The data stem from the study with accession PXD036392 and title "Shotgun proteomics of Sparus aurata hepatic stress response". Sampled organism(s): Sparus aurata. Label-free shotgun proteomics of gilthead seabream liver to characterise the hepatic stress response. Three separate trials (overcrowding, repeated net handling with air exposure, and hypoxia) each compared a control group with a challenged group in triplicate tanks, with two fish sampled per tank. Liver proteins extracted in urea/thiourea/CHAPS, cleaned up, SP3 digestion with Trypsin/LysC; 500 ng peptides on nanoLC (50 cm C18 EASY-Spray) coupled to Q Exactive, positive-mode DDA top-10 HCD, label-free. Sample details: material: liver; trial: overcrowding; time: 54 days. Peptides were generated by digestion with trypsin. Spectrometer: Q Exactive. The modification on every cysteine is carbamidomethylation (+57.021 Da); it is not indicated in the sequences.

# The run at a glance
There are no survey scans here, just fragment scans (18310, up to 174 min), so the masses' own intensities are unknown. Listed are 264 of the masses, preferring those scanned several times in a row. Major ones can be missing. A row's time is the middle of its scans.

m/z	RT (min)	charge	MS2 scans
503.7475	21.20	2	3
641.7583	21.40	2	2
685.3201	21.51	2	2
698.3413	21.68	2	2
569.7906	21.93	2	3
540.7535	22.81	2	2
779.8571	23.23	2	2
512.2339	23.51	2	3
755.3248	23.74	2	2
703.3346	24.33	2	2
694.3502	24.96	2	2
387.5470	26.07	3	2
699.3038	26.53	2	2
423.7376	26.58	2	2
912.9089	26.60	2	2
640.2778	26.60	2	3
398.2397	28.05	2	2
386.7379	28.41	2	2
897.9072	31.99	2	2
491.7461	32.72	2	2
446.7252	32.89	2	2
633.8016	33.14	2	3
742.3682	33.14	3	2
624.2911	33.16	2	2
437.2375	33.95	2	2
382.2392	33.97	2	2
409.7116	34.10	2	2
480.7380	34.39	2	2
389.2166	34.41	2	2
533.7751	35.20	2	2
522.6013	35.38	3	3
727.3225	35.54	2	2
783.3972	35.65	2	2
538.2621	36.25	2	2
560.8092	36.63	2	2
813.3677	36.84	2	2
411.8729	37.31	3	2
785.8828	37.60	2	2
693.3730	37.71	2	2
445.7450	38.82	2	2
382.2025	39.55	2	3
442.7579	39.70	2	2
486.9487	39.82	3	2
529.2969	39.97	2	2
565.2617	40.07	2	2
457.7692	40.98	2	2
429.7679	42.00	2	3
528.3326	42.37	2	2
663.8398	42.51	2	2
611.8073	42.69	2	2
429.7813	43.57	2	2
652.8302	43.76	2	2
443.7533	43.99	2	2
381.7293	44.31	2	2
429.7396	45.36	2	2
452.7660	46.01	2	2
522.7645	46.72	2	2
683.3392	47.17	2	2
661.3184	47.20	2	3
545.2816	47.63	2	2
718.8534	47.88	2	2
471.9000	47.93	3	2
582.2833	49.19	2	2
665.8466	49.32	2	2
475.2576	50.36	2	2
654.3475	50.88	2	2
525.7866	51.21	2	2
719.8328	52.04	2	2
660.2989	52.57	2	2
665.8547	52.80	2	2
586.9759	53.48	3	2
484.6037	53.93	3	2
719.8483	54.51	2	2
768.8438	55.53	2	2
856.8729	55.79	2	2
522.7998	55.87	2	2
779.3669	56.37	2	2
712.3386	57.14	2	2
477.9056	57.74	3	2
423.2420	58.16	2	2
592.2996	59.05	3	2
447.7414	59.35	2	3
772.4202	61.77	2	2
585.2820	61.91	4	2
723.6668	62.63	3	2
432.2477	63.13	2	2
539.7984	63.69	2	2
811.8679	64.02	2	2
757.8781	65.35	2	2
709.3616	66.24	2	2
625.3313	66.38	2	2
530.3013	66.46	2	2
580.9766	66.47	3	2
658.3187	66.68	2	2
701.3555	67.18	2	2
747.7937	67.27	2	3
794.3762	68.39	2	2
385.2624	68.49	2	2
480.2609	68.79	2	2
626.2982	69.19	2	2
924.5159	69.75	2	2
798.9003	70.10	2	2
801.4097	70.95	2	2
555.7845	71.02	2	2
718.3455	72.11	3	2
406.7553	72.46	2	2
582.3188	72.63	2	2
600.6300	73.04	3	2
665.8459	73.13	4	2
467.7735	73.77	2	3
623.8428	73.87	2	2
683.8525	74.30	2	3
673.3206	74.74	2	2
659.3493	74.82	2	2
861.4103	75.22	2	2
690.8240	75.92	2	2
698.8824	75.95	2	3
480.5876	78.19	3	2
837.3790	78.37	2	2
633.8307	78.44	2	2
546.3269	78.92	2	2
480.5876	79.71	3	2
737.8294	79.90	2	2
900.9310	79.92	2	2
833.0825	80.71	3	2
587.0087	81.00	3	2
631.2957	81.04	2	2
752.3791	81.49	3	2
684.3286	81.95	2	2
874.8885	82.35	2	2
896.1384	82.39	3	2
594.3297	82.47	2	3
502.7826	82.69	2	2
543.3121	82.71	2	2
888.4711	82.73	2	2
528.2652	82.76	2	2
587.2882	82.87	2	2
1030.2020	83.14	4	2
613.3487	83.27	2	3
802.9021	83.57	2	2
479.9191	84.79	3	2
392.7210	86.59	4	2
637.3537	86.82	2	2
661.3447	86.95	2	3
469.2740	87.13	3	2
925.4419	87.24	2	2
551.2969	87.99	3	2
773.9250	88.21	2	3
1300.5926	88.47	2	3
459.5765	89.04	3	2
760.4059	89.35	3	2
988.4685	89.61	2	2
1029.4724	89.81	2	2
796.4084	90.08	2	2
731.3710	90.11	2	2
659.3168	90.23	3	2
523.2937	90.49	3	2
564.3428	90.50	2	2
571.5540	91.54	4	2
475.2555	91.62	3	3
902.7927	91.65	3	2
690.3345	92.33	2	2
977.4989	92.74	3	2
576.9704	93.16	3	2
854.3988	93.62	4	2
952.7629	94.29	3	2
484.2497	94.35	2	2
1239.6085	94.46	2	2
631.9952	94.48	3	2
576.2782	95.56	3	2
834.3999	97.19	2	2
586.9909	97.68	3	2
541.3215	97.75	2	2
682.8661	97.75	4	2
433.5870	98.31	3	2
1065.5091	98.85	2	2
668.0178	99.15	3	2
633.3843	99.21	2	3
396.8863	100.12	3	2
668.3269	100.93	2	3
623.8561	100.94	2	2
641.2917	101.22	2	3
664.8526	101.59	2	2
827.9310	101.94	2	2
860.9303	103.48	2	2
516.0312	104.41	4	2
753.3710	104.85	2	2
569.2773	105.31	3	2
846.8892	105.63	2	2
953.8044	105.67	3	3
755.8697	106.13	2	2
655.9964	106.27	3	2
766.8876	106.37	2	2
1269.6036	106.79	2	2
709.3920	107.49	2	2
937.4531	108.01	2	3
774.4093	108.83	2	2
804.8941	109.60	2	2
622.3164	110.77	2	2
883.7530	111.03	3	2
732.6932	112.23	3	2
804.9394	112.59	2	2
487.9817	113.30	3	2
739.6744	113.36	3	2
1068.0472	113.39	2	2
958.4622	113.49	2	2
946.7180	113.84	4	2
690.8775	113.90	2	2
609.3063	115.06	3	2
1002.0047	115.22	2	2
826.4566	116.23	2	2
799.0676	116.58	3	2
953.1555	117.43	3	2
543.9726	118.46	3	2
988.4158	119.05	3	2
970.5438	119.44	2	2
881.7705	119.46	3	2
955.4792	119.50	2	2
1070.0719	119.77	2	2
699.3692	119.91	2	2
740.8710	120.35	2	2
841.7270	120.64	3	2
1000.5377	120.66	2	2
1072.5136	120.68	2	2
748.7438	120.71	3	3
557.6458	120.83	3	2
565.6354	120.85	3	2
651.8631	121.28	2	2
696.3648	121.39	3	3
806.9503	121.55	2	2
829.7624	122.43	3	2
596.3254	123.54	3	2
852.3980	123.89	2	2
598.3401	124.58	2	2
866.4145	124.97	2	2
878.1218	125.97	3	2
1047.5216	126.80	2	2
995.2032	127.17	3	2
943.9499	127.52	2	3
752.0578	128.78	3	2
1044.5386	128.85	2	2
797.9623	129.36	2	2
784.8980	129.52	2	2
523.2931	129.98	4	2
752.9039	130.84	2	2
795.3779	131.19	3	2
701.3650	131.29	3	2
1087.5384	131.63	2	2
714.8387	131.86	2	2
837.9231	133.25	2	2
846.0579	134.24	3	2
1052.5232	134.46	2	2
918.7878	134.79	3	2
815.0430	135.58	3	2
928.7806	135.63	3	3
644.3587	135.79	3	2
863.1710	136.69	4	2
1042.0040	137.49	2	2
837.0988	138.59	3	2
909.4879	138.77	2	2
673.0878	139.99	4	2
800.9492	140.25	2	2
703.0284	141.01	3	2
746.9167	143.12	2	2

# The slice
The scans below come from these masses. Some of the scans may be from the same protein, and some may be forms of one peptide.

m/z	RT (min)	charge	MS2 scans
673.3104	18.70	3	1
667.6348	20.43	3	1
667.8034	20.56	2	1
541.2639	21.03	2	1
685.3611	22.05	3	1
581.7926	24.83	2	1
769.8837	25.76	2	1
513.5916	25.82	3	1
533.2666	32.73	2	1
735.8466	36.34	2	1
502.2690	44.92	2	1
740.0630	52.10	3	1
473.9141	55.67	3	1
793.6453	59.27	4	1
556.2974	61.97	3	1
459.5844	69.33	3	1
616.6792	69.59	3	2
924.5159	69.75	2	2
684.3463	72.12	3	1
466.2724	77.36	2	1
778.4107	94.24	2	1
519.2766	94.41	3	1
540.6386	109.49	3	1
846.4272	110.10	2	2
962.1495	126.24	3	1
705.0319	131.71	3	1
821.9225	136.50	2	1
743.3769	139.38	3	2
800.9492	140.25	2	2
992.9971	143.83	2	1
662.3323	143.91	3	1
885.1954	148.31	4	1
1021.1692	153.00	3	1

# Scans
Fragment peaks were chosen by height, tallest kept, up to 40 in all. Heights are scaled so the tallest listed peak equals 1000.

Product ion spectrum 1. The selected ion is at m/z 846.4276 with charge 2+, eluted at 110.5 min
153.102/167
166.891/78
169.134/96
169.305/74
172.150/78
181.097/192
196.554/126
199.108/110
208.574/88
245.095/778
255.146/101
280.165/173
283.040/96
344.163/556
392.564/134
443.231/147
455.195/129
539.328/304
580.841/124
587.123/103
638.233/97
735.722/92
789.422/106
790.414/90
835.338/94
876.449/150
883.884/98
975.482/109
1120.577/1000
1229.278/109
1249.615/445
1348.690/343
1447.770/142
Hits: no peptide assigned

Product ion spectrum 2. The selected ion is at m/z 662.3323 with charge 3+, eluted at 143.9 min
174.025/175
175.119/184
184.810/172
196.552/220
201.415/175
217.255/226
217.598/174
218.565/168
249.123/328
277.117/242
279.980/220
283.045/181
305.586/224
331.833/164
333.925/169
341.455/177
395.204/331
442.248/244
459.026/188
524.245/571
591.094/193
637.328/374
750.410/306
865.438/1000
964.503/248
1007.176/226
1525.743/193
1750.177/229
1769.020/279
Hits: {"EFISELNSTVDLIEYGR": "almost certain"}
From: Perilipin (PLIN2, A0A671YVB0)
Assigned peaks:
174.025/175 <none>
175.119/184 <y1>
184.810/172 <none>
196.552/220 <none>
201.415/175 <none>
217.255/226 <none>
217.598/174 <none>
218.565/168 <none>
249.123/328 <a2>
277.117/242 <b2>
279.980/220 <none>
283.045/181 <none>
305.586/224 <none>
331.833/164 <none>
333.925/169 <none>
341.455/177 <none>
395.204/331 <y3>
442.248/244 <none>
459.026/188 <none>
524.245/571 <y4>
591.094/193 <none>
637.328/374 <y5>
750.410/306 <y6>
865.438/1000 <y7>
964.503/248 <y8>
1007.176/226 <none>
1525.743/193 <none>
1750.177/229 <none>
1769.020/279 <none>

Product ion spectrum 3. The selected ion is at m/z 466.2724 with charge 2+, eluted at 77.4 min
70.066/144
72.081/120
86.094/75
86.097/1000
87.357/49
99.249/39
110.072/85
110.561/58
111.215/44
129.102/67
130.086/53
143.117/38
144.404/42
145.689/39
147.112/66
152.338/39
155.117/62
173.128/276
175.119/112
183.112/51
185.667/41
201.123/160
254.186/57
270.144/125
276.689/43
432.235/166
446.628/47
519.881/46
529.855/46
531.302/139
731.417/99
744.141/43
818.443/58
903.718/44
Hits: {"LSSLVAWR": "almost certain"}
From: Perilipin (PLIN2, A0A671YVB0)
Assigned peaks:
70.066/144 <none>
72.081/120 <immonium V>
86.094/75 <none>
86.097/1000 <immonium L/I>
87.357/49 <none>
99.249/39 <none>
110.072/85 <none>
110.561/58 <none>
111.215/44 <none>
129.102/67 <none>
130.086/53 <none>
143.117/38 <none>
144.404/42 <none>
145.689/39 <none>
147.112/66 <none>
152.338/39 <none>
155.117/62 <none>
173.128/276 <a2>
175.119/112 <y1>
183.112/51 <b2-H2O>
185.667/41 <none>
201.123/160 <b2>
254.186/57 <none>
270.144/125 <b3-H2O>
276.689/43 <none>
432.235/166 <y3>
446.628/47 <none>
519.881/46 <none>
529.855/46 <none>
531.302/139 <y4>
731.417/99 <y6>
744.141/43 <none>
818.443/58 <y7>
903.718/44 <none>

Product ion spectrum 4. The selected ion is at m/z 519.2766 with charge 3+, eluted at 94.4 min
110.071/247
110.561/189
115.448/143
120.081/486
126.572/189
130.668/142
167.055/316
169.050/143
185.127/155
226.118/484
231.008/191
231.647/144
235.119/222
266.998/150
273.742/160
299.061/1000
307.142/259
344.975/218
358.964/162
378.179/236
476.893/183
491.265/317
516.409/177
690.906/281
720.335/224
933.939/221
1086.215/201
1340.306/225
Hits: {"LEPQIALANDLACK": "highly likely"}
From: Perilipin (PLIN2, A0A671YVB0)
Assigned peaks:
110.071/247 <none>
110.561/189 <none>
115.448/143 <none>
120.081/486 <none>
126.572/189 <none>
130.668/142 <none>
167.055/316 <none>
169.050/143 <none>
185.127/155 <none>
226.118/484 <none>
231.008/191 <none>
231.647/144 <none>
235.119/222 <none>
266.998/150 <none>
273.742/160 <none>
299.061/1000 <none>
307.142/259 <y2>
344.975/218 <none>
358.964/162 <none>
378.179/236 <y3>
476.893/183 <none>
491.265/317 <y4>
516.409/177 <none>
690.906/281 <none>
720.335/224 <y6>
933.939/221 <none>
1086.215/201 <none>
1340.306/225 <none>

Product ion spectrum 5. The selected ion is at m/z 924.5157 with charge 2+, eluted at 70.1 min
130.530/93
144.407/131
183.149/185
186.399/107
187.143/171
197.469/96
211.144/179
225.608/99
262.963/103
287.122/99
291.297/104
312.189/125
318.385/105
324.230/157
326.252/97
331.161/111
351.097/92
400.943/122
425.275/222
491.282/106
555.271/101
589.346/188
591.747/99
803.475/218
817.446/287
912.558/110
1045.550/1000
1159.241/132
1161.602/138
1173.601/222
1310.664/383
Hits: {"TLPILHQPSEQIVSSAK": "highly likely"}
From: Perilipin (PLIN2, A0A671YVB0)
Assigned peaks:
130.530/93 <none>
144.407/131 <none>
183.149/185 <internal LP-CO>
186.399/107 <none>
187.143/171 <a2>
197.469/96 <none>
211.144/179 <internal LP>
225.608/99 <none>
262.963/103 <none>
287.122/99 <none>
291.297/104 <none>
312.189/125 <b3>
318.385/105 <none>
324.230/157 <internal LPI>
326.252/97 <none>
331.161/111 <none>
351.097/92 <none>
400.943/122 <none>
425.275/222 <b4>
491.282/106 <y5>
555.271/101 <internal PSEQI>
589.346/188 <internal PILHQ>
591.747/99 <none>
803.475/218 <b7>
817.446/287 <y15 2+>
912.558/110 <none>
1045.550/1000 <y10>
1159.241/132 <none>
1161.602/138 <none>
1173.601/222 <y11>
1310.664/383 <y12>

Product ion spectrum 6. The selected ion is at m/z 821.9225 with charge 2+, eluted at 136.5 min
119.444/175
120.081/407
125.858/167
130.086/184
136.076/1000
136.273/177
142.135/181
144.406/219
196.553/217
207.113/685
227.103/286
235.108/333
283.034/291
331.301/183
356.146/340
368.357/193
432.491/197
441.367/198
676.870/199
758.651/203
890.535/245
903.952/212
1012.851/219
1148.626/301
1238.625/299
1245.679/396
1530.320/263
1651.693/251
Hits: {"SFYPEEISSMVLIK": "highly likely"}
From: a variant or close relative of Heat shock protein 8 (HSPA8, A0A671U983)
Assigned peaks:
119.444/175 <none>
120.081/407 <immonium F>
125.858/167 <none>
130.086/184 <y1-NH3>
136.076/1000 <immonium Y>
136.273/177 <none>
142.135/181 <none>
144.406/219 <none>
196.553/217 <none>
207.113/685 <a2>
227.103/286 <internal PE>
235.108/333 <b2>
283.034/291 <none>
331.301/183 <none>
356.146/340 <internal PEE>
368.357/193 <none>
432.491/197 <none>
441.367/198 <none>
676.870/199 <none>
758.651/203 <none>
890.535/245 <y8>
903.952/212 <none>
1012.851/219 <none>
1148.626/301 <y10>
1238.625/299 <none>
1245.679/396 <y11>
1530.320/263 <none>
1651.693/251 <none>

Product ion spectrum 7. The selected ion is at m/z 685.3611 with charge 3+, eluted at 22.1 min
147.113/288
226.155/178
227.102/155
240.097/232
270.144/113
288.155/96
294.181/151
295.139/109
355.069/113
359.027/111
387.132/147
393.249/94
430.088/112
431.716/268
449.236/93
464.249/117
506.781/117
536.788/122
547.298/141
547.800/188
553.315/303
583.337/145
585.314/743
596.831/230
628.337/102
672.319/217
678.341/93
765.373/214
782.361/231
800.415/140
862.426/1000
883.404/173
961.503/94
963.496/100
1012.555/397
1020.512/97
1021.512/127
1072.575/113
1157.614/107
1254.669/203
Hits: {"KPETDTKPPVVPSASASQSK": "almost certain"}
From: WD repeat domain 5 (WDR5, A0A671V4J5)
Assigned peaks:
147.113/288 <y1>
226.155/178 <b2>
227.102/155 <internal PE>
240.097/232 <none>
270.144/113 <none>
288.155/96 <none>
294.181/151 <internal PPV>
295.139/109 <none>
355.069/113 <none>
359.027/111 <none>
387.132/147 <none>
393.249/94 <internal PPVV>
430.088/112 <none>
431.716/268 <y9 2+>
449.236/93 <y4>
464.249/117 <none>
506.781/117 <none>
536.788/122 <none>
547.298/141 <b10 2+>
547.800/188 <b10 2+ M+1>
553.315/303 <none>
583.337/145 <none>
585.314/743 <none>
596.831/230 <b11 2+>
628.337/102 <none>
672.319/217 <b6>
678.341/93 <y7>
765.373/214 <y8>
782.361/231 <none>
800.415/140 <b7>
862.426/1000 <y9>
883.404/173 <none>
961.503/94 <y10>
963.496/100 <y19 2+>
1012.555/397 <none>
1020.512/97 <none>
1021.512/127 <none>
1072.575/113 <none>
1157.614/107 <y12>
1254.669/203 <y13>

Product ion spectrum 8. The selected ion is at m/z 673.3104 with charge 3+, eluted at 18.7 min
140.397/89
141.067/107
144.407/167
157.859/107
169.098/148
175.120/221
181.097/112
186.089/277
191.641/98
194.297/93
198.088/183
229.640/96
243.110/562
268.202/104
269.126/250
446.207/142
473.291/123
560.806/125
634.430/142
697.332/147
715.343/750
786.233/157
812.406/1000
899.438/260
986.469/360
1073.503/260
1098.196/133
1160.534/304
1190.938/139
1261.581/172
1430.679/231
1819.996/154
Hits: {"ANGASSTPATSSSSPSSQTHR": "almost certain"}
From: Perilipin (PLIN2, A0A671YVB0)
Assigned peaks:
140.397/89 <none>
141.067/107 <none>
144.407/167 <none>
157.859/107 <none>
169.098/148 <internal PA>
175.120/221 <y1>
181.097/112 <none>
186.089/277 <b2>
191.641/98 <none>
194.297/93 <none>
198.088/183 <none>
229.640/96 <none>
243.110/562 <b3>
268.202/104 <none>
269.126/250 <none>
446.207/142 <none>
473.291/123 <none>
560.806/125 <none>
634.430/142 <none>
697.332/147 <none>
715.343/750 <none>
786.233/157 <none>
812.406/1000 <y7>
899.438/260 <y8>
986.469/360 <y9>
1073.503/260 <y10>
1098.196/133 <none>
1160.534/304 <y11>
1190.938/139 <none>
1261.581/172 <y12>
1430.679/231 <none>
1819.996/154 <none>

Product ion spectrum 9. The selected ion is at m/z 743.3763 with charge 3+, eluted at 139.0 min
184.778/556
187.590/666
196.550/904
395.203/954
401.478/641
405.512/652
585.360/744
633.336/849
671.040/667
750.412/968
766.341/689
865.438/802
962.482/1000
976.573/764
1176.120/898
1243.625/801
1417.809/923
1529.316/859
Compared with scan 2, the neutral mass is about 243.13 Da heavier. The peaks in common include scan 2's y3, y6 and y7.
Hits: {"SREFISELNSTVDLIEYGR": "highly likely"}
From: Perilipin (PLIN2, A0A671YVB0)
Assigned peaks:
184.778/556 <none>
187.590/666 <none>
196.550/904 <none>
395.203/954 <y3>
401.478/641 <none>
405.512/652 <none>
585.360/744 <none>
633.336/849 <b5>
671.040/667 <none>
750.412/968 <y6>
766.341/689 <none>
865.438/802 <y7>
962.482/1000 <none>
976.573/764 <none>
1176.120/898 <none>
1243.625/801 <none>
1417.809/923 <none>
1529.316/859 <none>

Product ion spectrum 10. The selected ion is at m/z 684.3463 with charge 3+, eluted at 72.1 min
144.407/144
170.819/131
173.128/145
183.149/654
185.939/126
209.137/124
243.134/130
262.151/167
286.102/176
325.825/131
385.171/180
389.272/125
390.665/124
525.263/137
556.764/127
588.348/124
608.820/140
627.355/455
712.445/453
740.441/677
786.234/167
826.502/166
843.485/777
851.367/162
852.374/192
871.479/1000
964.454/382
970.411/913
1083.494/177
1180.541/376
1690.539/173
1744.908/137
Hits: none found

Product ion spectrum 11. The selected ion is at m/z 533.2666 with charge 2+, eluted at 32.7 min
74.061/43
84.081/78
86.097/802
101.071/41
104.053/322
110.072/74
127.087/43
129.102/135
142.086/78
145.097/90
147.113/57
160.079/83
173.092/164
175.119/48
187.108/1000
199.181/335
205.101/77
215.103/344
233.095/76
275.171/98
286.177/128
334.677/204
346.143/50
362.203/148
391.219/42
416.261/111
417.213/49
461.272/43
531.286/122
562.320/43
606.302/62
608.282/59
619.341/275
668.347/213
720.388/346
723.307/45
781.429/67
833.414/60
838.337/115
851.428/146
Hits: {"DVMTGTVSGAK": "almost certain"}
From: Perilipin (PLIN2, A0A671YVB0)
Assigned peaks:
74.061/43 <immonium T>
84.081/78 <immonium K-NH3>
86.097/802 <none>
101.071/41 <none>
104.053/322 <immonium M>
110.072/74 <none>
127.087/43 <none>
129.102/135 <y1-H2O>
142.086/78 <none>
145.097/90 <none>
147.113/57 <y1>
160.079/83 <none>
173.092/164 <none>
175.119/48 <none>
187.108/1000 <a2>
199.181/335 <none>
205.101/77 <internal MT-CO>
215.103/344 <b2>
233.095/76 <internal MT>
275.171/98 <y3>
286.177/128 <none>
334.677/204 <none>
346.143/50 <b3>
362.203/148 <y4>
391.219/42 <none>
416.261/111 <none>
417.213/49 <y9-H2O 2+>
461.272/43 <y5>
531.286/122 <none>
562.320/43 <y6>
606.302/62 <none>
608.282/59 <none>
619.341/275 <y7>
668.347/213 <none>
720.388/346 <y8>
723.307/45 <none>
781.429/67 <none>
833.414/60 <y9-H2O>
838.337/115 <none>
851.428/146 <y9>
Looks chimeric with: TALIHDGLAR (2+), giving 173.092 b2, 175.119 y1, 286.177 b3, 416.261 y4, 531.286 y5, 668.347 y6, 781.429 y7

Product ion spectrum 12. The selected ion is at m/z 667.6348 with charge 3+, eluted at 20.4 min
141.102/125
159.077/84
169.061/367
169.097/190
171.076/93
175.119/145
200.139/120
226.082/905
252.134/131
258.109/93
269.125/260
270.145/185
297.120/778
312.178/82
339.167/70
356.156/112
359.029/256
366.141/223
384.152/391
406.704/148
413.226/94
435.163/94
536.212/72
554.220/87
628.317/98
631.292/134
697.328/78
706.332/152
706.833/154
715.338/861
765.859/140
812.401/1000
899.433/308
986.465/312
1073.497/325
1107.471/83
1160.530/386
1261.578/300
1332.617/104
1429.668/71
Against scan 8, the neutral mass is about 17.03 Da lighter. Recurring here: that scan's y1, y7, y8, y9, y10, y11 and y12. Shifted by that mass: scan 8's b2 to 169.061, b3 to 226.082.
Hits: {"AN[Ammonia-loss]GASSTPATSSSSPSSQTHR": "more likely than not"}
From: Perilipin (PLIN2, A0A671YVB0), if the peptide is right
Assigned peaks:
141.102/125 <internal PA-CO>
159.077/84 <internal AS>
169.061/367 <b2>
169.097/190 <internal PA>
171.076/93 <none>
175.119/145 <y1>
200.139/120 <none>
226.082/905 <b3>
252.134/131 <internal TPA-H2O>
258.109/93 <none>
269.125/260 <a4>
270.145/185 <internal TPA>
297.120/778 <b4>
312.178/82 <y2>
339.167/70 <none>
356.156/112 <a5>
359.029/256 <none>
366.141/223 <b5-H2O>
384.152/391 <b5>
406.704/148 <y7 2+>
413.226/94 <y3>
435.163/94 <none>
536.212/72 <none>
554.220/87 <b7-H2O>
628.317/98 <y5>
631.292/134 <y12 2+>
697.328/78 <none>
706.332/152 <y14-H2O 2+>
706.833/154 <y14-H2O 2+ M+1>
715.338/861 <none>
765.859/140 <y15 2+>
812.401/1000 <y7>
899.433/308 <y8>
986.465/312 <y9>
1073.497/325 <y10>
1107.471/83 <none>
1160.530/386 <y11>
1261.578/300 <y12>
1332.617/104 <y13>
1429.668/71 <y14>

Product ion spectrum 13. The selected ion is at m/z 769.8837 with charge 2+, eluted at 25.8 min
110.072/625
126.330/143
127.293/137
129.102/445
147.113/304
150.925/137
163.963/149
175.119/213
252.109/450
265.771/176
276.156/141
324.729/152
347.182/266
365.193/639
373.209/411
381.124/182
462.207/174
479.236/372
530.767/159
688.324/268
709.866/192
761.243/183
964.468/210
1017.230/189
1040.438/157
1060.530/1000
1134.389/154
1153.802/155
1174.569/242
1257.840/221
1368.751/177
Hits: {"NLHNPPTASYAPEK": "highly likely"}
From: Kynurenine/alpha-aminoadipate aminotransferase, mitochondrial (AADAT, A0A671W152)
Assigned peaks:
110.072/625 <immonium H>
126.330/143 <none>
127.293/137 <none>
129.102/445 <y1-H2O>
147.113/304 <y1>
150.925/137 <none>
163.963/149 <none>
175.119/213 <none>
252.109/450 <internal HN>
265.771/176 <none>
276.156/141 <y2>
324.729/152 <none>
347.182/266 <b3-H2O>
365.193/639 <b3>
373.209/411 <y3>
381.124/182 <none>
462.207/174 <b4-NH3>
479.236/372 <b4>
530.767/159 <y10 2+>
688.324/268 <none>
709.866/192 <none>
761.243/183 <none>
964.468/210 <none>
1017.230/189 <none>
1040.438/157 <none>
1060.530/1000 <y10>
1134.389/154 <none>
1153.802/155 <none>
1174.569/242 <y11>
1257.840/221 <none>
1368.751/177 <none>

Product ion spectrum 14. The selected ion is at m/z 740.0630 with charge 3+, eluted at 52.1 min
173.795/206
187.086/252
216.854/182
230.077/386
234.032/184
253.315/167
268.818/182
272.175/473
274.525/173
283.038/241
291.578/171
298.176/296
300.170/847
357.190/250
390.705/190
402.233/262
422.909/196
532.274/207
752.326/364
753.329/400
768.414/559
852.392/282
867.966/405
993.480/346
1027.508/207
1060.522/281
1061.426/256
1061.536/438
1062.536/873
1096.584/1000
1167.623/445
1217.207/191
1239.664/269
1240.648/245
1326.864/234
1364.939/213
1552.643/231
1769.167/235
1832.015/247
Hits: {"LWGQPTPVTAAPANQQRPASK": "highly likely"}
From: Allantoate amidinohydrolase (S4W3N7)
Assigned peaks:
173.795/206 <none>
187.086/252 <none>
216.854/182 <none>
230.077/386 <none>
234.032/184 <none>
253.315/167 <none>
268.818/182 <none>
272.175/473 <a2>
274.525/173 <none>
283.038/241 <none>
291.578/171 <none>
298.176/296 <internal TPV>
300.170/847 <b2>
357.190/250 <b3>
390.705/190 <none>
402.233/262 <y4>
422.909/196 <none>
532.274/207 <none>
752.326/364 <none>
753.329/400 <none>
768.414/559 <y15 2+>
852.392/282 <none>
867.966/405 <none>
993.480/346 <none>
1027.508/207 <none>
1060.522/281 <none>
1061.426/256 <none>
1061.536/438 <none>
1062.536/873 <none>
1096.584/1000 <y10>
1167.623/445 <y11>
1217.207/191 <none>
1239.664/269 <none>
1240.648/245 <none>
1326.864/234 <none>
1364.939/213 <none>
1552.643/231 <none>
1769.167/235 <none>
1832.015/247 <none>

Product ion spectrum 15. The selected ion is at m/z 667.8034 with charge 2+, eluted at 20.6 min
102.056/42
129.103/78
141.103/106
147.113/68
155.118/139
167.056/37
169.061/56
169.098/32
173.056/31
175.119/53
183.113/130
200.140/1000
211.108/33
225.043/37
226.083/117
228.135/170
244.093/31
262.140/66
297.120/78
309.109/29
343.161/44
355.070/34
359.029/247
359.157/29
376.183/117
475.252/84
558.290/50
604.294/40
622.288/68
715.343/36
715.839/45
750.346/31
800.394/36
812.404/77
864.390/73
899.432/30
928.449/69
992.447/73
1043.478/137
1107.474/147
Hits: {"NIDGANQM[Oxidation]VNDK": "almost certain"}
From: Perilipin (PLIN2, A0A671YVB0)
Assigned peaks:
102.056/42 <none>
129.103/78 <y1-H2O>
141.103/106 <none>
147.113/68 <y1>
155.118/139 <none>
167.056/37 <none>
169.061/56 <none>
169.098/32 <none>
173.056/31 <internal DG>
175.119/53 <none>
183.113/130 <none>
200.140/1000 <a2>
211.108/33 <b2-NH3>
225.043/37 <none>
226.083/117 <none>
228.135/170 <b2>
244.093/31 <internal DGA>
262.140/66 <y2>
297.120/78 <none>
309.109/29 <none>
343.161/44 <b3>
355.070/34 <none>
359.029/247 <none>
359.157/29 <y3-NH3>
376.183/117 <y3>
475.252/84 <y4>
558.290/50 <y5-CH4SO>
604.294/40 <none>
622.288/68 <y5>
715.343/36 <none>
715.839/45 <none>
750.346/31 <y6>
800.394/36 <y7-CH4SO>
812.404/77 <none>
864.390/73 <y7>
899.432/30 <none>
928.449/69 <y9-CH4SO>
992.447/73 <y9>
1043.478/137 <y10-CH4SO>
1107.474/147 <y10>

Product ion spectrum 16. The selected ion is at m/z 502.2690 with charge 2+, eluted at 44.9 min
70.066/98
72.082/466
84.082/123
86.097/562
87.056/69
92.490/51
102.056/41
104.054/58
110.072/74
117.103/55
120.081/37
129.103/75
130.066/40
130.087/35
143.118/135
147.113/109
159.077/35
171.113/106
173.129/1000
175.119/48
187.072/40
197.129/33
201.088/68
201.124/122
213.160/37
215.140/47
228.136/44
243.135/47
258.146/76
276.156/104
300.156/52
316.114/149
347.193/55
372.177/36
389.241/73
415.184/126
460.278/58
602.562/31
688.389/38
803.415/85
Hits: {"SLDAEVIEK": "almost certain"}
From: Sulfotransferase (LOC115570925, A0A671VI54)
Assigned peaks:
70.066/98 <none>
72.082/466 <immonium V>
84.082/123 <immonium K-NH3>
86.097/562 <immonium L/I>
87.056/69 <none>
92.490/51 <none>
102.056/41 <immonium E>
104.054/58 <none>
110.072/74 <none>
117.103/55 <none>
120.081/37 <none>
129.103/75 <y1-H2O>
130.066/40 <none>
130.087/35 <y1-NH3>
143.118/135 <none>
147.113/109 <y1>
159.077/35 <internal DA-CO>
171.113/106 <none>
173.129/1000 <a2>
175.119/48 <none>
187.072/40 <internal DA>
197.129/33 <none>
201.088/68 <internal AE>
201.124/122 <b2>
213.160/37 <internal VI>
215.140/47 <internal IE-CO>
228.136/44 <none>
243.135/47 <internal IE>
258.146/76 <y2-H2O>
276.156/104 <y2>
300.156/52 <internal LDA>
316.114/149 <internal DAE>
347.193/55 <none>
372.177/36 <none>
389.241/73 <y3>
415.184/126 <internal DAEV>
460.278/58 <none>
602.562/31 <none>
688.389/38 <y6>
803.415/85 <y7>

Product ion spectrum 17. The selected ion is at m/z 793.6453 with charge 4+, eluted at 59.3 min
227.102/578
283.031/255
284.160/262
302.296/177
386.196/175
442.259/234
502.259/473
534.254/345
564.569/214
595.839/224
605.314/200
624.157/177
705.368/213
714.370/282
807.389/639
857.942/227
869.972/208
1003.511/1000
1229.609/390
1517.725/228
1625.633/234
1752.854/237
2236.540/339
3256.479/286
Hits: {"KKPTTQTPEEVTSPTSETPEPVAMETEVK": "about even"}
From: Eukaryotic translation initiation factor 5B (eif5b, A0A671UB71), if the peptide is right
Assigned peaks:
227.102/578 <internal PE>
283.031/255 <none>
284.160/262 <none>
302.296/177 <none>
386.196/175 <none>
442.259/234 <none>
502.259/473 <y9 2+>
534.254/345 <none>
564.569/214 <none>
595.839/224 <none>
605.314/200 <y5>
624.157/177 <none>
705.368/213 <b13-H2O 2+>
714.370/282 <b13 2+>
807.389/639 <y7>
857.942/227 <none>
869.972/208 <none>
1003.511/1000 <y9>
1229.609/390 <y11>
1517.725/228 <none>
1625.633/234 <none>
1752.854/237 <none>
2236.540/339 <none>
3256.479/286 <none>

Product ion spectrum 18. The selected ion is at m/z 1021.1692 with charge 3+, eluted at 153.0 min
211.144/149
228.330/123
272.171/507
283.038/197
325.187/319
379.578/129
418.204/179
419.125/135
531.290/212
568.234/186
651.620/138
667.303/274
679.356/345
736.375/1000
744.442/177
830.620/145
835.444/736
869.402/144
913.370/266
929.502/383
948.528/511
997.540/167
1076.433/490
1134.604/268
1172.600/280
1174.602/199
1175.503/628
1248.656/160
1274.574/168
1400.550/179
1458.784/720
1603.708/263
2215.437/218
Hits: {"DSLDHVMDYVVNNTPLNWLVGPFYPR": "almost certain"}
From: Perilipin (PLIN2, A0A671YVB0)
Assigned peaks:
211.144/149 <internal PL>
228.330/123 <none>
272.171/507 <y2>
283.038/197 <none>
325.187/319 <internal PLN>
379.578/129 <none>
418.204/179 <y3-NH3>
419.125/135 <none>
531.290/212 <none>
568.234/186 <b5>
651.620/138 <none>
667.303/274 <b6>
679.356/345 <y5>
736.375/1000 <y6>
744.442/177 <none>
830.620/145 <none>
835.444/736 <y7>
869.402/144 <none>
913.370/266 <b8>
929.502/383 <none>
948.528/511 <y8>
997.540/167 <none>
1076.433/490 <b9>
1134.604/268 <y9>
1172.600/280 <none>
1174.602/199 <none>
1175.503/628 <b10>
1248.656/160 <y10>
1274.574/168 <b11>
1400.550/179 <none>
1458.784/720 <y12>
1603.708/263 <b14>
2215.437/218 <none>

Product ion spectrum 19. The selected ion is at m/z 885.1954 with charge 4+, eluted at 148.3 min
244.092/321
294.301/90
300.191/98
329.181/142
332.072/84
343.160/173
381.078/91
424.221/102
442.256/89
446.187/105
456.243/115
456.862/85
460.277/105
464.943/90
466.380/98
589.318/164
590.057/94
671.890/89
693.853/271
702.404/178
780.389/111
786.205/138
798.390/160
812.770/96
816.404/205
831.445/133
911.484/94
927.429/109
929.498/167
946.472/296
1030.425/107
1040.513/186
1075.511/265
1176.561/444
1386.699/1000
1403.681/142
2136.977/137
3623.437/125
Hits: {"LVSSGVDSALSTSESLVDQYLPLTEDELELEAK": "highly likely"}
From: Perilipin (PLIN2, A0A671YVB0)
Assigned peaks:
244.092/321 <internal DQ>
294.301/90 <none>
300.191/98 <b3>
329.181/142 <y3-H2O>
332.072/84 <none>
343.160/173 <internal VDQ>
381.078/91 <none>
424.221/102 <none>
442.256/89 <none>
446.187/105 <none>
456.243/115 <internal LVDQ>
456.862/85 <none>
460.277/105 <y4>
464.943/90 <none>
466.380/98 <none>
589.318/164 <y5>
590.057/94 <none>
671.890/89 <none>
693.853/271 <y12 2+>
702.404/178 <y6>
780.389/111 <none>
786.205/138 <none>
798.390/160 <none>
812.770/96 <none>
816.404/205 <b9>
831.445/133 <y7>
911.484/94 <b10-H2O>
927.429/109 <none>
929.498/167 <b10>
946.472/296 <y8>
1030.425/107 <none>
1040.513/186 <none>
1075.511/265 <y9>
1176.561/444 <y10>
1386.699/1000 <y12>
1403.681/142 <none>
2136.977/137 <none>
3623.437/125 <none>

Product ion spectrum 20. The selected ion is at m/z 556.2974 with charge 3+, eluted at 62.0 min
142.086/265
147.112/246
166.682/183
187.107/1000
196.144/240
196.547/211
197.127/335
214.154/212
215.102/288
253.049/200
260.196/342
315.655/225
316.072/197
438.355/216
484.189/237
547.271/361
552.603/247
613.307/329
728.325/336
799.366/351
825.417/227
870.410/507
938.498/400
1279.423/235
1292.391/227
Hits: {"DVSSAGLVIANHQDIK": "highly likely"}
From: Spectrin beta chain (SPTBN2, A0A671YL93)
Assigned peaks:
142.086/265 <none>
147.112/246 <y1>
166.682/183 <none>
187.107/1000 <a2>
196.144/240 <none>
196.547/211 <none>
197.127/335 <none>
214.154/212 <none>
215.102/288 <b2>
253.049/200 <none>
260.196/342 <y2>
315.655/225 <none>
316.072/197 <none>
438.355/216 <none>
484.189/237 <none>
547.271/361 <none>
552.603/247 <none>
613.307/329 <none>
728.325/336 <none>
799.366/351 <none>
825.417/227 <y7>
870.410/507 <none>
938.498/400 <y8>
1279.423/235 <none>
1292.391/227 <none>

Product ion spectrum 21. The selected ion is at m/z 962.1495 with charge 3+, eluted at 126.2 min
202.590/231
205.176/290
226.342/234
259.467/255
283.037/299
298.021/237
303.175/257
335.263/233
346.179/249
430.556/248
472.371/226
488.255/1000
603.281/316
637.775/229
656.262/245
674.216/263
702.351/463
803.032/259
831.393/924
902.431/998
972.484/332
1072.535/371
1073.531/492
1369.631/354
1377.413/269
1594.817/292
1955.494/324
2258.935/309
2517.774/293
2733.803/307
Hits: {"EVQSLQSQALALTQEDAGLAEVDGQQR": "highly likely"}
From: Spectrin beta chain (SPTBN2, A0A671YL93)
Assigned peaks:
202.590/231 <none>
205.176/290 <none>
226.342/234 <none>
259.467/255 <none>
283.037/299 <none>
298.021/237 <none>
303.175/257 <y2>
335.263/233 <none>
346.179/249 <none>
430.556/248 <none>
472.371/226 <none>
488.255/1000 <y4>
603.281/316 <y5>
637.775/229 <none>
656.262/245 <none>
674.216/263 <none>
702.351/463 <y6>
803.032/259 <none>
831.393/924 <y7>
902.431/998 <y8>
972.484/332 <none>
1072.535/371 <y10>
1073.531/492 <y10 M+1>
1369.631/354 <y13-H2O>
1377.413/269 <none>
1594.817/292 <none>
1955.494/324 <none>
2258.935/309 <none>
2517.774/293 <none>
2733.803/307 <none>

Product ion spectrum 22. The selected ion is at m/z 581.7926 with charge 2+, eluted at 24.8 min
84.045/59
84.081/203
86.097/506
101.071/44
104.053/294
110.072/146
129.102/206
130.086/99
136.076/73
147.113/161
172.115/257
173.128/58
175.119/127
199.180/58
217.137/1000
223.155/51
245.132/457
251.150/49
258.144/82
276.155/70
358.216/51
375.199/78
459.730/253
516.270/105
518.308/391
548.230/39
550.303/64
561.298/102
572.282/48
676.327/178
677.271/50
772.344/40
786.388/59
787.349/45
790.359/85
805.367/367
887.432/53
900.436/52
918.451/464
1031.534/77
Hits: {"MLIEDREEK": "almost certain"}
From: Inter-alpha-trypsin inhibitor heavy chain H3 (ITIH3, A0A671VC43)
Assigned peaks:
84.045/59 <immonium E-H2O>
84.081/203 <immonium K-NH3>
86.097/506 <immonium L/I>
101.071/44 <none>
104.053/294 <immonium M>
110.072/146 <none>
129.102/206 <y1-H2O>
130.086/99 <y1-NH3>
136.076/73 <none>
147.113/161 <y1>
172.115/257 <none>
173.128/58 <none>
175.119/127 <none>
199.180/58 <none>
217.137/1000 <a2>
223.155/51 <none>
245.132/457 <b2>
251.150/49 <none>
258.144/82 <y2-H2O>
276.155/70 <y2>
358.216/51 <b3>
375.199/78 <none>
459.730/253 <y7 2+>
516.270/105 <y8 2+>
518.308/391 <none>
548.230/39 <none>
550.303/64 <none>
561.298/102 <y4>
572.282/48 <none>
676.327/178 <y5>
677.271/50 <none>
772.344/40 <none>
786.388/59 <none>
787.349/45 <none>
790.359/85 <none>
805.367/367 <y6>
887.432/53 <b7>
900.436/52 <y7-H2O>
918.451/464 <y7>
1031.534/77 <y8>

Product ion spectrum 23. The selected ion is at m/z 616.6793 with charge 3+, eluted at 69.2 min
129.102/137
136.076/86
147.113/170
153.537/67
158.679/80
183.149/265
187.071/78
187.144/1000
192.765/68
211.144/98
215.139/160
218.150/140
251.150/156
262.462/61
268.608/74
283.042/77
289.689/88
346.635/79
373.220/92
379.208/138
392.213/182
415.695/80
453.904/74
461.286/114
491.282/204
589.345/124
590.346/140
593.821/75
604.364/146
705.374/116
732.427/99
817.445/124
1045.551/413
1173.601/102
Same neutral mass as scan 5, at another charge. Recurring here: scan 5's y5, y10, y11 and y15 2+.
Hits: {"TLPILHQPSEQIVSSAK": "almost certain"}
From: Perilipin (PLIN2, A0A671YVB0)
Assigned peaks:
129.102/137 <y1-H2O>
136.076/86 <none>
147.113/170 <y1>
153.537/67 <none>
158.679/80 <none>
183.149/265 <internal LP-CO>
187.071/78 <none>
187.144/1000 <a2>
192.765/68 <none>
211.144/98 <internal LP>
215.139/160 <b2>
218.150/140 <y2>
251.150/156 <internal LH>
262.462/61 <none>
268.608/74 <none>
283.042/77 <none>
289.689/88 <none>
346.635/79 <none>
373.220/92 <none>
379.208/138 <internal LHQ>
392.213/182 <y4>
415.695/80 <none>
453.904/74 <none>
461.286/114 <internal PILH>
491.282/204 <y5>
589.345/124 <internal PILHQ>
590.346/140 <none>
593.821/75 <none>
604.364/146 <y6>
705.374/116 <none>
732.427/99 <y7>
817.445/124 <y15 2+>
1045.551/413 <y10>
1173.601/102 <y11>

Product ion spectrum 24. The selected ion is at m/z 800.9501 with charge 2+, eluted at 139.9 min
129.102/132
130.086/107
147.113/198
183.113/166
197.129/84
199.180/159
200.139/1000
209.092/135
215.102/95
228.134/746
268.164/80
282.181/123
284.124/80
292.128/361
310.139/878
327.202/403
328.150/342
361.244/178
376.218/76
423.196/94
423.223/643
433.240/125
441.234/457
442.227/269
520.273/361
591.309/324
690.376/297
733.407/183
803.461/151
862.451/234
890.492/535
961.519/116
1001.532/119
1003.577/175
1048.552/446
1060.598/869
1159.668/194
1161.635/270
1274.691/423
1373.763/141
Hits: {"NLVDVGLSLVASGGTAK": "almost certain"}
From: Bifunctional purine biosynthesis protein ATIC (ATIC, A0A671WYC6)
Assigned peaks:
129.102/132 <y1-H2O>
130.086/107 <y1-NH3>
147.113/198 <y1>
183.113/166 <none>
197.129/84 <none>
199.180/159 <none>
200.139/1000 <a2>
209.092/135 <none>
215.102/95 <internal VD>
228.134/746 <b2>
268.164/80 <none>
282.181/123 <none>
284.124/80 <none>
292.128/361 <none>
310.139/878 <none>
327.202/403 <b3>
328.150/342 <none>
361.244/178 <none>
376.218/76 <y4>
423.196/94 <none>
423.223/643 <none>
433.240/125 <y5>
441.234/457 <none>
442.227/269 <b4>
520.273/361 <y6>
591.309/324 <y7>
690.376/297 <y8>
733.407/183 <none>
803.461/151 <y9>
862.451/234 <none>
890.492/535 <y10>
961.519/116 <none>
1001.532/119 <none>
1003.577/175 <y11>
1048.552/446 <none>
1060.598/869 <y12>
1159.668/194 <y13>
1161.635/270 <none>
1274.691/423 <y14>
1373.763/141 <y15>

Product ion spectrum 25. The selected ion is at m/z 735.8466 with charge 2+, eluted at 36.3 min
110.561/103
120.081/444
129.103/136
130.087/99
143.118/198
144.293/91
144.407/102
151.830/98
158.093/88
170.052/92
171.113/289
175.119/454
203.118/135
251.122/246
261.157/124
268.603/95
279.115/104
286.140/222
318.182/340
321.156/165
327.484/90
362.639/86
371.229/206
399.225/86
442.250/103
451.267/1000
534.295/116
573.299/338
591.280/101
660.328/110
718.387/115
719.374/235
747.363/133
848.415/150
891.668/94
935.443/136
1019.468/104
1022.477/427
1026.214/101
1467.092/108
Hits: {"AVFMSSTSSPSGANK": "almost certain"}
From: E3 UFM1-protein ligase 1 (UFL1, A0A671U920)
Assigned peaks:
110.561/103 <none>
120.081/444 <immonium F>
129.103/136 <y1-H2O>
130.087/99 <y1-NH3>
143.118/198 <a2>
144.293/91 <none>
144.407/102 <none>
151.830/98 <none>
158.093/88 <none>
170.052/92 <none>
171.113/289 <b2>
175.119/454 <none>
203.118/135 <none>
251.122/246 <none>
261.157/124 <y2>
268.603/95 <none>
279.115/104 <none>
286.140/222 <none>
318.182/340 <b3>
321.156/165 <none>
327.484/90 <none>
362.639/86 <none>
371.229/206 <none>
399.225/86 <none>
442.250/103 <none>
451.267/1000 <none>
534.295/116 <none>
573.299/338 <y6>
591.280/101 <none>
660.328/110 <y7>
718.387/115 <none>
719.374/235 <none>
747.363/133 <y8>
848.415/150 <y9>
891.668/94 <none>
935.443/136 <y10>
1019.468/104 <none>
1022.477/427 <y11>
1026.214/101 <none>
1467.092/108 <none>

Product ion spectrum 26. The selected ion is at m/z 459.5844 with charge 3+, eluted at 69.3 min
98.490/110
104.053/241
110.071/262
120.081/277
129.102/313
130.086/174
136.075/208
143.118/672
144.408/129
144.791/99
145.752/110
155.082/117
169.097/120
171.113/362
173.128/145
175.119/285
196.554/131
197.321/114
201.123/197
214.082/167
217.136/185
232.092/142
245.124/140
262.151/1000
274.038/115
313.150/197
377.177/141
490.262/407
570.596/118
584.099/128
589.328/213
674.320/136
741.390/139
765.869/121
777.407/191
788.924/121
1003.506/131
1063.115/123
Hits: {"AVVSGSVSTVLDSR": "almost certain"}
From: Perilipin (PLIN2, A0A671YVB0)
Assigned peaks:
98.490/110 <none>
104.053/241 <none>
110.071/262 <none>
120.081/277 <none>
129.102/313 <none>
130.086/174 <none>
136.075/208 <none>
143.118/672 <a2>
144.408/129 <none>
144.791/99 <none>
145.752/110 <none>
155.082/117 <none>
169.097/120 <none>
171.113/362 <b2>
173.128/145 <internal TV-CO>
175.119/285 <y1>
196.554/131 <none>
197.321/114 <none>
201.123/197 <internal TV>
214.082/167 <internal SGS-H2O>
217.136/185 <none>
232.092/142 <internal SGS>
245.124/140 <y2-NH3>
262.151/1000 <y2>
274.038/115 <none>
313.150/197 <none>
377.177/141 <y3>
490.262/407 <y4>
570.596/118 <none>
584.099/128 <none>
589.328/213 <y5>
674.320/136 <none>
741.390/139 <none>
765.869/121 <none>
777.407/191 <y7>
788.924/121 <none>
1003.506/131 <y10-NH3>
1063.115/123 <none>

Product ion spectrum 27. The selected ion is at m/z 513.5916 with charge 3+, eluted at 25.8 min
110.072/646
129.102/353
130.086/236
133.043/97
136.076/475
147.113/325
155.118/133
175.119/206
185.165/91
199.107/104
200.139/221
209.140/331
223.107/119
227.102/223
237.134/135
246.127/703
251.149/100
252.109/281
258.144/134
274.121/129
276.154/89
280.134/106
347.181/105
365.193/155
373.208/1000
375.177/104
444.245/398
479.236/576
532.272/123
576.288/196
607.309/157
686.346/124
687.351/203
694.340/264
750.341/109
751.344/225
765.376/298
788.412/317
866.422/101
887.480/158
Same neutral mass as scan 13, in a different charge state and at about the same time. The peaks in common include that scan's b3, b4, y1, y2 and y3.
Hits: {"NLHNPPTASYAPEK": "almost certain"}
From: Kynurenine/alpha-aminoadipate aminotransferase, mitochondrial (AADAT, A0A671W152)
Assigned peaks:
110.072/646 <immonium H>
129.102/353 <y1-H2O>
130.086/236 <y1-NH3>
133.043/97 <none>
136.076/475 <immonium Y>
147.113/325 <y1>
155.118/133 <none>
175.119/206 <none>
185.165/91 <none>
199.107/104 <internal PT>
200.139/221 <a2>
209.140/331 <none>
223.107/119 <none>
227.102/223 <internal PE>
237.134/135 <none>
246.127/703 <none>
251.149/100 <internal LH>
252.109/281 <internal HN>
258.144/134 <y2-H2O>
274.121/129 <none>
276.154/89 <y2>
280.134/106 <b5-NH3 2+>
347.181/105 <b3-H2O>
365.193/155 <b3>
373.208/1000 <y3>
375.177/104 <none>
444.245/398 <y4>
479.236/576 <b4>
532.272/123 <none>
576.288/196 <b5>
607.309/157 <y5>
686.346/124 <none>
687.351/203 <none>
694.340/264 <y6>
750.341/109 <none>
751.344/225 <none>
765.376/298 <y7>
788.412/317 <none>
866.422/101 <y8>
887.480/158 <none>

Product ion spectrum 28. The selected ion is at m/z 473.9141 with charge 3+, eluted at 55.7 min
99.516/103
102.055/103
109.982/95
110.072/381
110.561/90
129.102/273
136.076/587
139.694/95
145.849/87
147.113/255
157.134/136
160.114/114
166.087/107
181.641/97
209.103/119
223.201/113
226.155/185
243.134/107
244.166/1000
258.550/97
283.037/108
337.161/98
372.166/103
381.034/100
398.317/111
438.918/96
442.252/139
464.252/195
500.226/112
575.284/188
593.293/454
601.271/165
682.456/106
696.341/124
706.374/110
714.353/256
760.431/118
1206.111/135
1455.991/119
Hits: {"GAAHYTLIEGYPK": "almost certain"}
From: Hemopexin (hpxb, A0A671UBA2)
Assigned peaks:
99.516/103 <none>
102.055/103 <immonium E>
109.982/95 <none>
110.072/381 <immonium H>
110.561/90 <none>
129.102/273 <y1-H2O>
136.076/587 <immonium Y>
139.694/95 <none>
145.849/87 <none>
147.113/255 <y1>
157.134/136 <none>
160.114/114 <none>
166.087/107 <none>
181.641/97 <none>
209.103/119 <internal AH>
223.201/113 <none>
226.155/185 <y2-H2O>
243.134/107 <internal IE>
244.166/1000 <y2>
258.550/97 <none>
283.037/108 <none>
337.161/98 <b4>
372.166/103 <internal AHY>
381.034/100 <none>
398.317/111 <none>
438.918/96 <none>
442.252/139 <none>
464.252/195 <y4>
500.226/112 <b5>
575.284/188 <y5-H2O>
593.293/454 <y5>
601.271/165 <b6>
682.456/106 <none>
696.341/124 <b7-H2O>
706.374/110 <y6>
714.353/256 <b7>
760.431/118 <none>
1206.111/135 <none>
1455.991/119 <none>

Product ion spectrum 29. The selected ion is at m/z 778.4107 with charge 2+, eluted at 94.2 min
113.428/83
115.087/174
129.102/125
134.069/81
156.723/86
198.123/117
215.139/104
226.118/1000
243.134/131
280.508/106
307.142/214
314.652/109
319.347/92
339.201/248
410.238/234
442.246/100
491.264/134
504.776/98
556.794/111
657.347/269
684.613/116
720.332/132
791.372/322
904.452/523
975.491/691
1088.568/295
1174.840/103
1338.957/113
Same neutral mass as scan 4, in a different charge state and at about the same time. Shared peaks include that scan's y2, y4 and y6.
Hits: {"LEPQIALANDLACK": "almost certain"}
From: Perilipin (PLIN2, A0A671YVB0)
Assigned peaks:
113.428/83 <none>
115.087/174 <none>
129.102/125 <y1-H2O>
134.069/81 <none>
156.723/86 <none>
198.123/117 <internal PQ-CO>
215.139/104 <a2>
226.118/1000 <internal PQ>
243.134/131 <b2>
280.508/106 <none>
307.142/214 <y2>
314.652/109 <none>
319.347/92 <none>
339.201/248 <internal PQI>
410.238/234 <internal PQIA>
442.246/100 <none>
491.264/134 <y4>
504.776/98 <none>
556.794/111 <none>
657.347/269 <y12 2+>
684.613/116 <none>
720.332/132 <y6>
791.372/322 <y7>
904.452/523 <y8>
975.491/691 <y9>
1088.568/295 <y10>
1174.840/103 <none>
1338.957/113 <none>

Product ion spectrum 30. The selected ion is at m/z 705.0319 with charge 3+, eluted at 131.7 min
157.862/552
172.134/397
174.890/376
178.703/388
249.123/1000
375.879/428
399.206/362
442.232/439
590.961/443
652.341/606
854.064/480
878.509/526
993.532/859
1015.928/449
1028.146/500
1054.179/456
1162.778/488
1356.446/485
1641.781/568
Compared with scan 2, this peptide measures about 128.10 Da heavier. Moved by the same mass: scan 2's y4 to 652.341 (y5 here), y6 to 878.509 (y7 here), y7 to 993.532 (y8 here).
Hits: {"EFISELNSTVDLIEYGRK": "about even"}
From: Perilipin (PLIN2, A0A671YVB0), if the peptide is right
Assigned peaks:
157.862/552 <none>
172.134/397 <none>
174.890/376 <none>
178.703/388 <none>
249.123/1000 <a2>
375.879/428 <none>
399.206/362 <none>
442.232/439 <none>
590.961/443 <none>
652.341/606 <y5>
854.064/480 <none>
878.509/526 <y7>
993.532/859 <y8>
1015.928/449 <none>
1028.146/500 <none>
1054.179/456 <none>
1162.778/488 <none>
1356.446/485 <none>
1641.781/568 <none>

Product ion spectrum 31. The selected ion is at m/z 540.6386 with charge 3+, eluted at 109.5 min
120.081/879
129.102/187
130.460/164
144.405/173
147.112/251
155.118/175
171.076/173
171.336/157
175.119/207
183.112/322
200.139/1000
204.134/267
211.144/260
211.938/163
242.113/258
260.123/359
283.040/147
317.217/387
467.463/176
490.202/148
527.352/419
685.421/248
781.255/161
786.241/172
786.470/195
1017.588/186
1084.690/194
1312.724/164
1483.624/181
Hits: {"NITSAVFTTASPIIGK": "highly likely"}
From: Perilipin (PLIN2, A0A671YVB0)
Assigned peaks:
120.081/879 <immonium F>
129.102/187 <y1-H2O>
130.460/164 <none>
144.405/173 <none>
147.112/251 <y1>
155.118/175 <none>
171.076/173 <none>
171.336/157 <none>
175.119/207 <none>
183.112/322 <none>
200.139/1000 <a2>
204.134/267 <y2>
211.144/260 <internal PI>
211.938/163 <none>
242.113/258 <internal TSA-H2O>
260.123/359 <internal TSA>
283.040/147 <none>
317.217/387 <y3>
467.463/176 <none>
490.202/148 <none>
527.352/419 <y5>
685.421/248 <y7>
781.255/161 <none>
786.241/172 <none>
786.470/195 <y8>
1017.588/186 <none>
1084.690/194 <none>
1312.724/164 <none>
1483.624/181 <none>

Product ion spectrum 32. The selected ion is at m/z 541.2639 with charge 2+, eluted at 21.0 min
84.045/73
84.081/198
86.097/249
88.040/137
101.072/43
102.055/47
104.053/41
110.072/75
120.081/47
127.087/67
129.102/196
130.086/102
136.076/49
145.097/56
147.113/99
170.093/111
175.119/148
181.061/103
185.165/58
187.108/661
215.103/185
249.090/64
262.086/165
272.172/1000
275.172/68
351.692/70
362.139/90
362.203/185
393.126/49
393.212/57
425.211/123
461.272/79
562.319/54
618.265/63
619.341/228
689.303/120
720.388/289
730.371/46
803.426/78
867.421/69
Relative to scan 11, the neutral mass is about 15.99 Da heavier. Shared peaks include scan 11's b2, y1, y3, y4, y5, y6, y7 and y8. Moved by the same mass: scan 11's b3 to 362.139, y9 to 867.421.
Hits: {"DVM[Oxidation]TGTVSGAK": "almost certain"}
From: Perilipin (PLIN2, A0A671YVB0)
Assigned peaks:
84.045/73 <none>
84.081/198 <immonium K-NH3>
86.097/249 <none>
88.040/137 <a1>
101.072/43 <none>
102.055/47 <none>
104.053/41 <immonium M>
110.072/75 <none>
120.081/47 <none>
127.087/67 <none>
129.102/196 <y1-H2O>
130.086/102 <y1-NH3>
136.076/49 <none>
145.097/56 <none>
147.113/99 <y1>
170.093/111 <none>
175.119/148 <none>
181.061/103 <none>
185.165/58 <none>
187.108/661 <a2>
215.103/185 <b2>
249.090/64 <internal M[Oxidation]T>
262.086/165 <none>
272.172/1000 <none>
275.172/68 <y3>
351.692/70 <y8-H2O 2+>
362.139/90 <b3>
362.203/185 <y4>
393.126/49 <none>
393.212/57 <none>
425.211/123 <y9-H2O 2+>
461.272/79 <y5>
562.319/54 <y6>
618.265/63 <none>
619.341/228 <y7>
689.303/120 <none>
720.388/289 <y8>
730.371/46 <none>
803.426/78 <y9-CH4SO>
867.421/69 <y9>

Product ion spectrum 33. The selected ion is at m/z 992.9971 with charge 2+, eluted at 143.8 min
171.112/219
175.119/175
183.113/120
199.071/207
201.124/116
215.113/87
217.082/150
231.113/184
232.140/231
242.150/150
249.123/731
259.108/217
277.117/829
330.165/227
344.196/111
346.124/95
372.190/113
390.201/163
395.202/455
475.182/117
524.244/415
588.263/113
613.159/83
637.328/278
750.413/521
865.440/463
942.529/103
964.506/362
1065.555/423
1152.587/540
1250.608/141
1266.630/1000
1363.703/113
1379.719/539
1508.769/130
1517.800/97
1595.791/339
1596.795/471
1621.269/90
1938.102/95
The same neutral mass as scan 2, at another charge and at about the same time. Shared peaks include that scan's b2, y1, y3, y4, y5, y6, y7 and y8.
Hits: {"EFISELNSTVDLIEYGR": "almost certain"}
From: Perilipin (PLIN2, A0A671YVB0)
Assigned peaks:
171.112/219 <none>
175.119/175 <y1>
183.113/120 <internal IS-H2O>
199.071/207 <internal SE-H2O>
201.124/116 <internal IS>
215.113/87 <y2-NH3>
217.082/150 <internal SE>
231.113/184 <none>
232.140/231 <y2>
242.150/150 <none>
249.123/731 <a2>
259.108/217 <b2-H2O>
277.117/829 <b2>
330.165/227 <internal ISE>
344.196/111 <none>
346.124/95 <none>
372.190/113 <b3-H2O>
390.201/163 <b3>
395.202/455 <y3>
475.182/117 <none>
524.244/415 <y4>
588.263/113 <b5-H2O>
613.159/83 <none>
637.328/278 <y5>
750.413/521 <y6>
865.440/463 <y7>
942.529/103 <none>
964.506/362 <y8>
1065.555/423 <y9>
1152.587/540 <y10>
1250.608/141 <none>
1266.630/1000 <y11>
1363.703/113 <none>
1379.719/539 <y12>
1508.769/130 <y13>
1517.800/97 <none>
1595.791/339 <y14>
1596.795/471 <y14 M+1>
1621.269/90 <none>
1938.102/95 <none>

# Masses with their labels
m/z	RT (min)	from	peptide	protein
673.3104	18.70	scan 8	ANGASSTPATSSSSPSSQTHR	PLIN2
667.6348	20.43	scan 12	AN[Ammonia-loss]GASSTPATSSSSPSSQTHR (uncertain)	PLIN2, if the peptide is right
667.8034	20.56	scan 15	NIDGANQM[Oxidation]VNDK	PLIN2
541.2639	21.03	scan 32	DVM[Oxidation]TGTVSGAK	PLIN2
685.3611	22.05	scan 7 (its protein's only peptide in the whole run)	KPETDTKPPVVPSASASQSK	WDR5 (rests on one peptide)
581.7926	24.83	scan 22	MLIEDREEK	ITIH3
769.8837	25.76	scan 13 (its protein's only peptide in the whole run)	NLHNPPTASYAPEK	AADAT (rests on one peptide)
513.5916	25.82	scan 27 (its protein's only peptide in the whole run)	NLHNPPTASYAPEK	AADAT (rests on one peptide)
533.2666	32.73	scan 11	DVMTGTVSGAK	PLIN2
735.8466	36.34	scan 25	AVFMSSTSSPSGANK	UFL1
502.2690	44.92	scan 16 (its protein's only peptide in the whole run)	SLDAEVIEK	Sulfotransferase (A0A671VI54) (rests on one peptide)
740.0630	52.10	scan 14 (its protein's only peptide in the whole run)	LWGQPTPVTAAPANQQRPASK	Allantoate amidinohydrolase (S4W3N7) (rests on one peptide)
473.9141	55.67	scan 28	GAAHYTLIEGYPK	hpxb
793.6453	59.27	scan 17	KKPTTQTPEEVTSPTSETPEPVAMETEVK (uncertain)	eif5b, if the peptide is right
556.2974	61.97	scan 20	DVSSAGLVIANHQDIK	SPTBN2
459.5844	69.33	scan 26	AVVSGSVSTVLDSR	PLIN2
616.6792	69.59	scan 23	TLPILHQPSEQIVSSAK	PLIN2
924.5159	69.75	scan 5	TLPILHQPSEQIVSSAK	PLIN2
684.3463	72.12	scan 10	unknown	-
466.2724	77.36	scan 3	LSSLVAWR	PLIN2
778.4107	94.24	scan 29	LEPQIALANDLACK	PLIN2
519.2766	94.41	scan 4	LEPQIALANDLACK	PLIN2
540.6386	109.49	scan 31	NITSAVFTTASPIIGK	PLIN2
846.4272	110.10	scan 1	unknown	-
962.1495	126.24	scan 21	EVQSLQSQALALTQEDAGLAEVDGQQR	SPTBN2
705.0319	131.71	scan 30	EFISELNSTVDLIEYGRK (uncertain)	PLIN2, if the peptide is right
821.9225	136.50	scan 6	SFYPEEISSMVLIK	a variant or close relative of HSPA8
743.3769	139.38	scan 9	SREFISELNSTVDLIEYGR	PLIN2
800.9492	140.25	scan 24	NLVDVGLSLVASGGTAK	ATIC
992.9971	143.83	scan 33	EFISELNSTVDLIEYGR	PLIN2
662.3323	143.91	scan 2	EFISELNSTVDLIEYGR	PLIN2
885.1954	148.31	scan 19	LVSSGVDSALSTSESLVDQYLPLTEDELELEAK	PLIN2
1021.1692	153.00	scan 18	DSLDHVMDYVVNNTPLNWLVGPFYPR	PLIN2

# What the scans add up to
- Scans 2, 3, 4, 5, 8, 9, 11, 15, 18, 19, 23, 26, 29, 31, 32 and 33: 12 peptides of Perilipin (PLIN2, A0A671YVB0). These scans cover residues 56-85, 93-109, 117-127, 154-167, 171-203, 245-263, 265-284, 376-401 and 411-431 of its 447 residues. Scans 12 and 30 may belong here too.
- Scans 20 and 21: 2 peptides of Spectrin beta chain (SPTBN2, A0A671YL93). These scans cover residues 1421-1447 and 1927-1942 of its 2360 residues.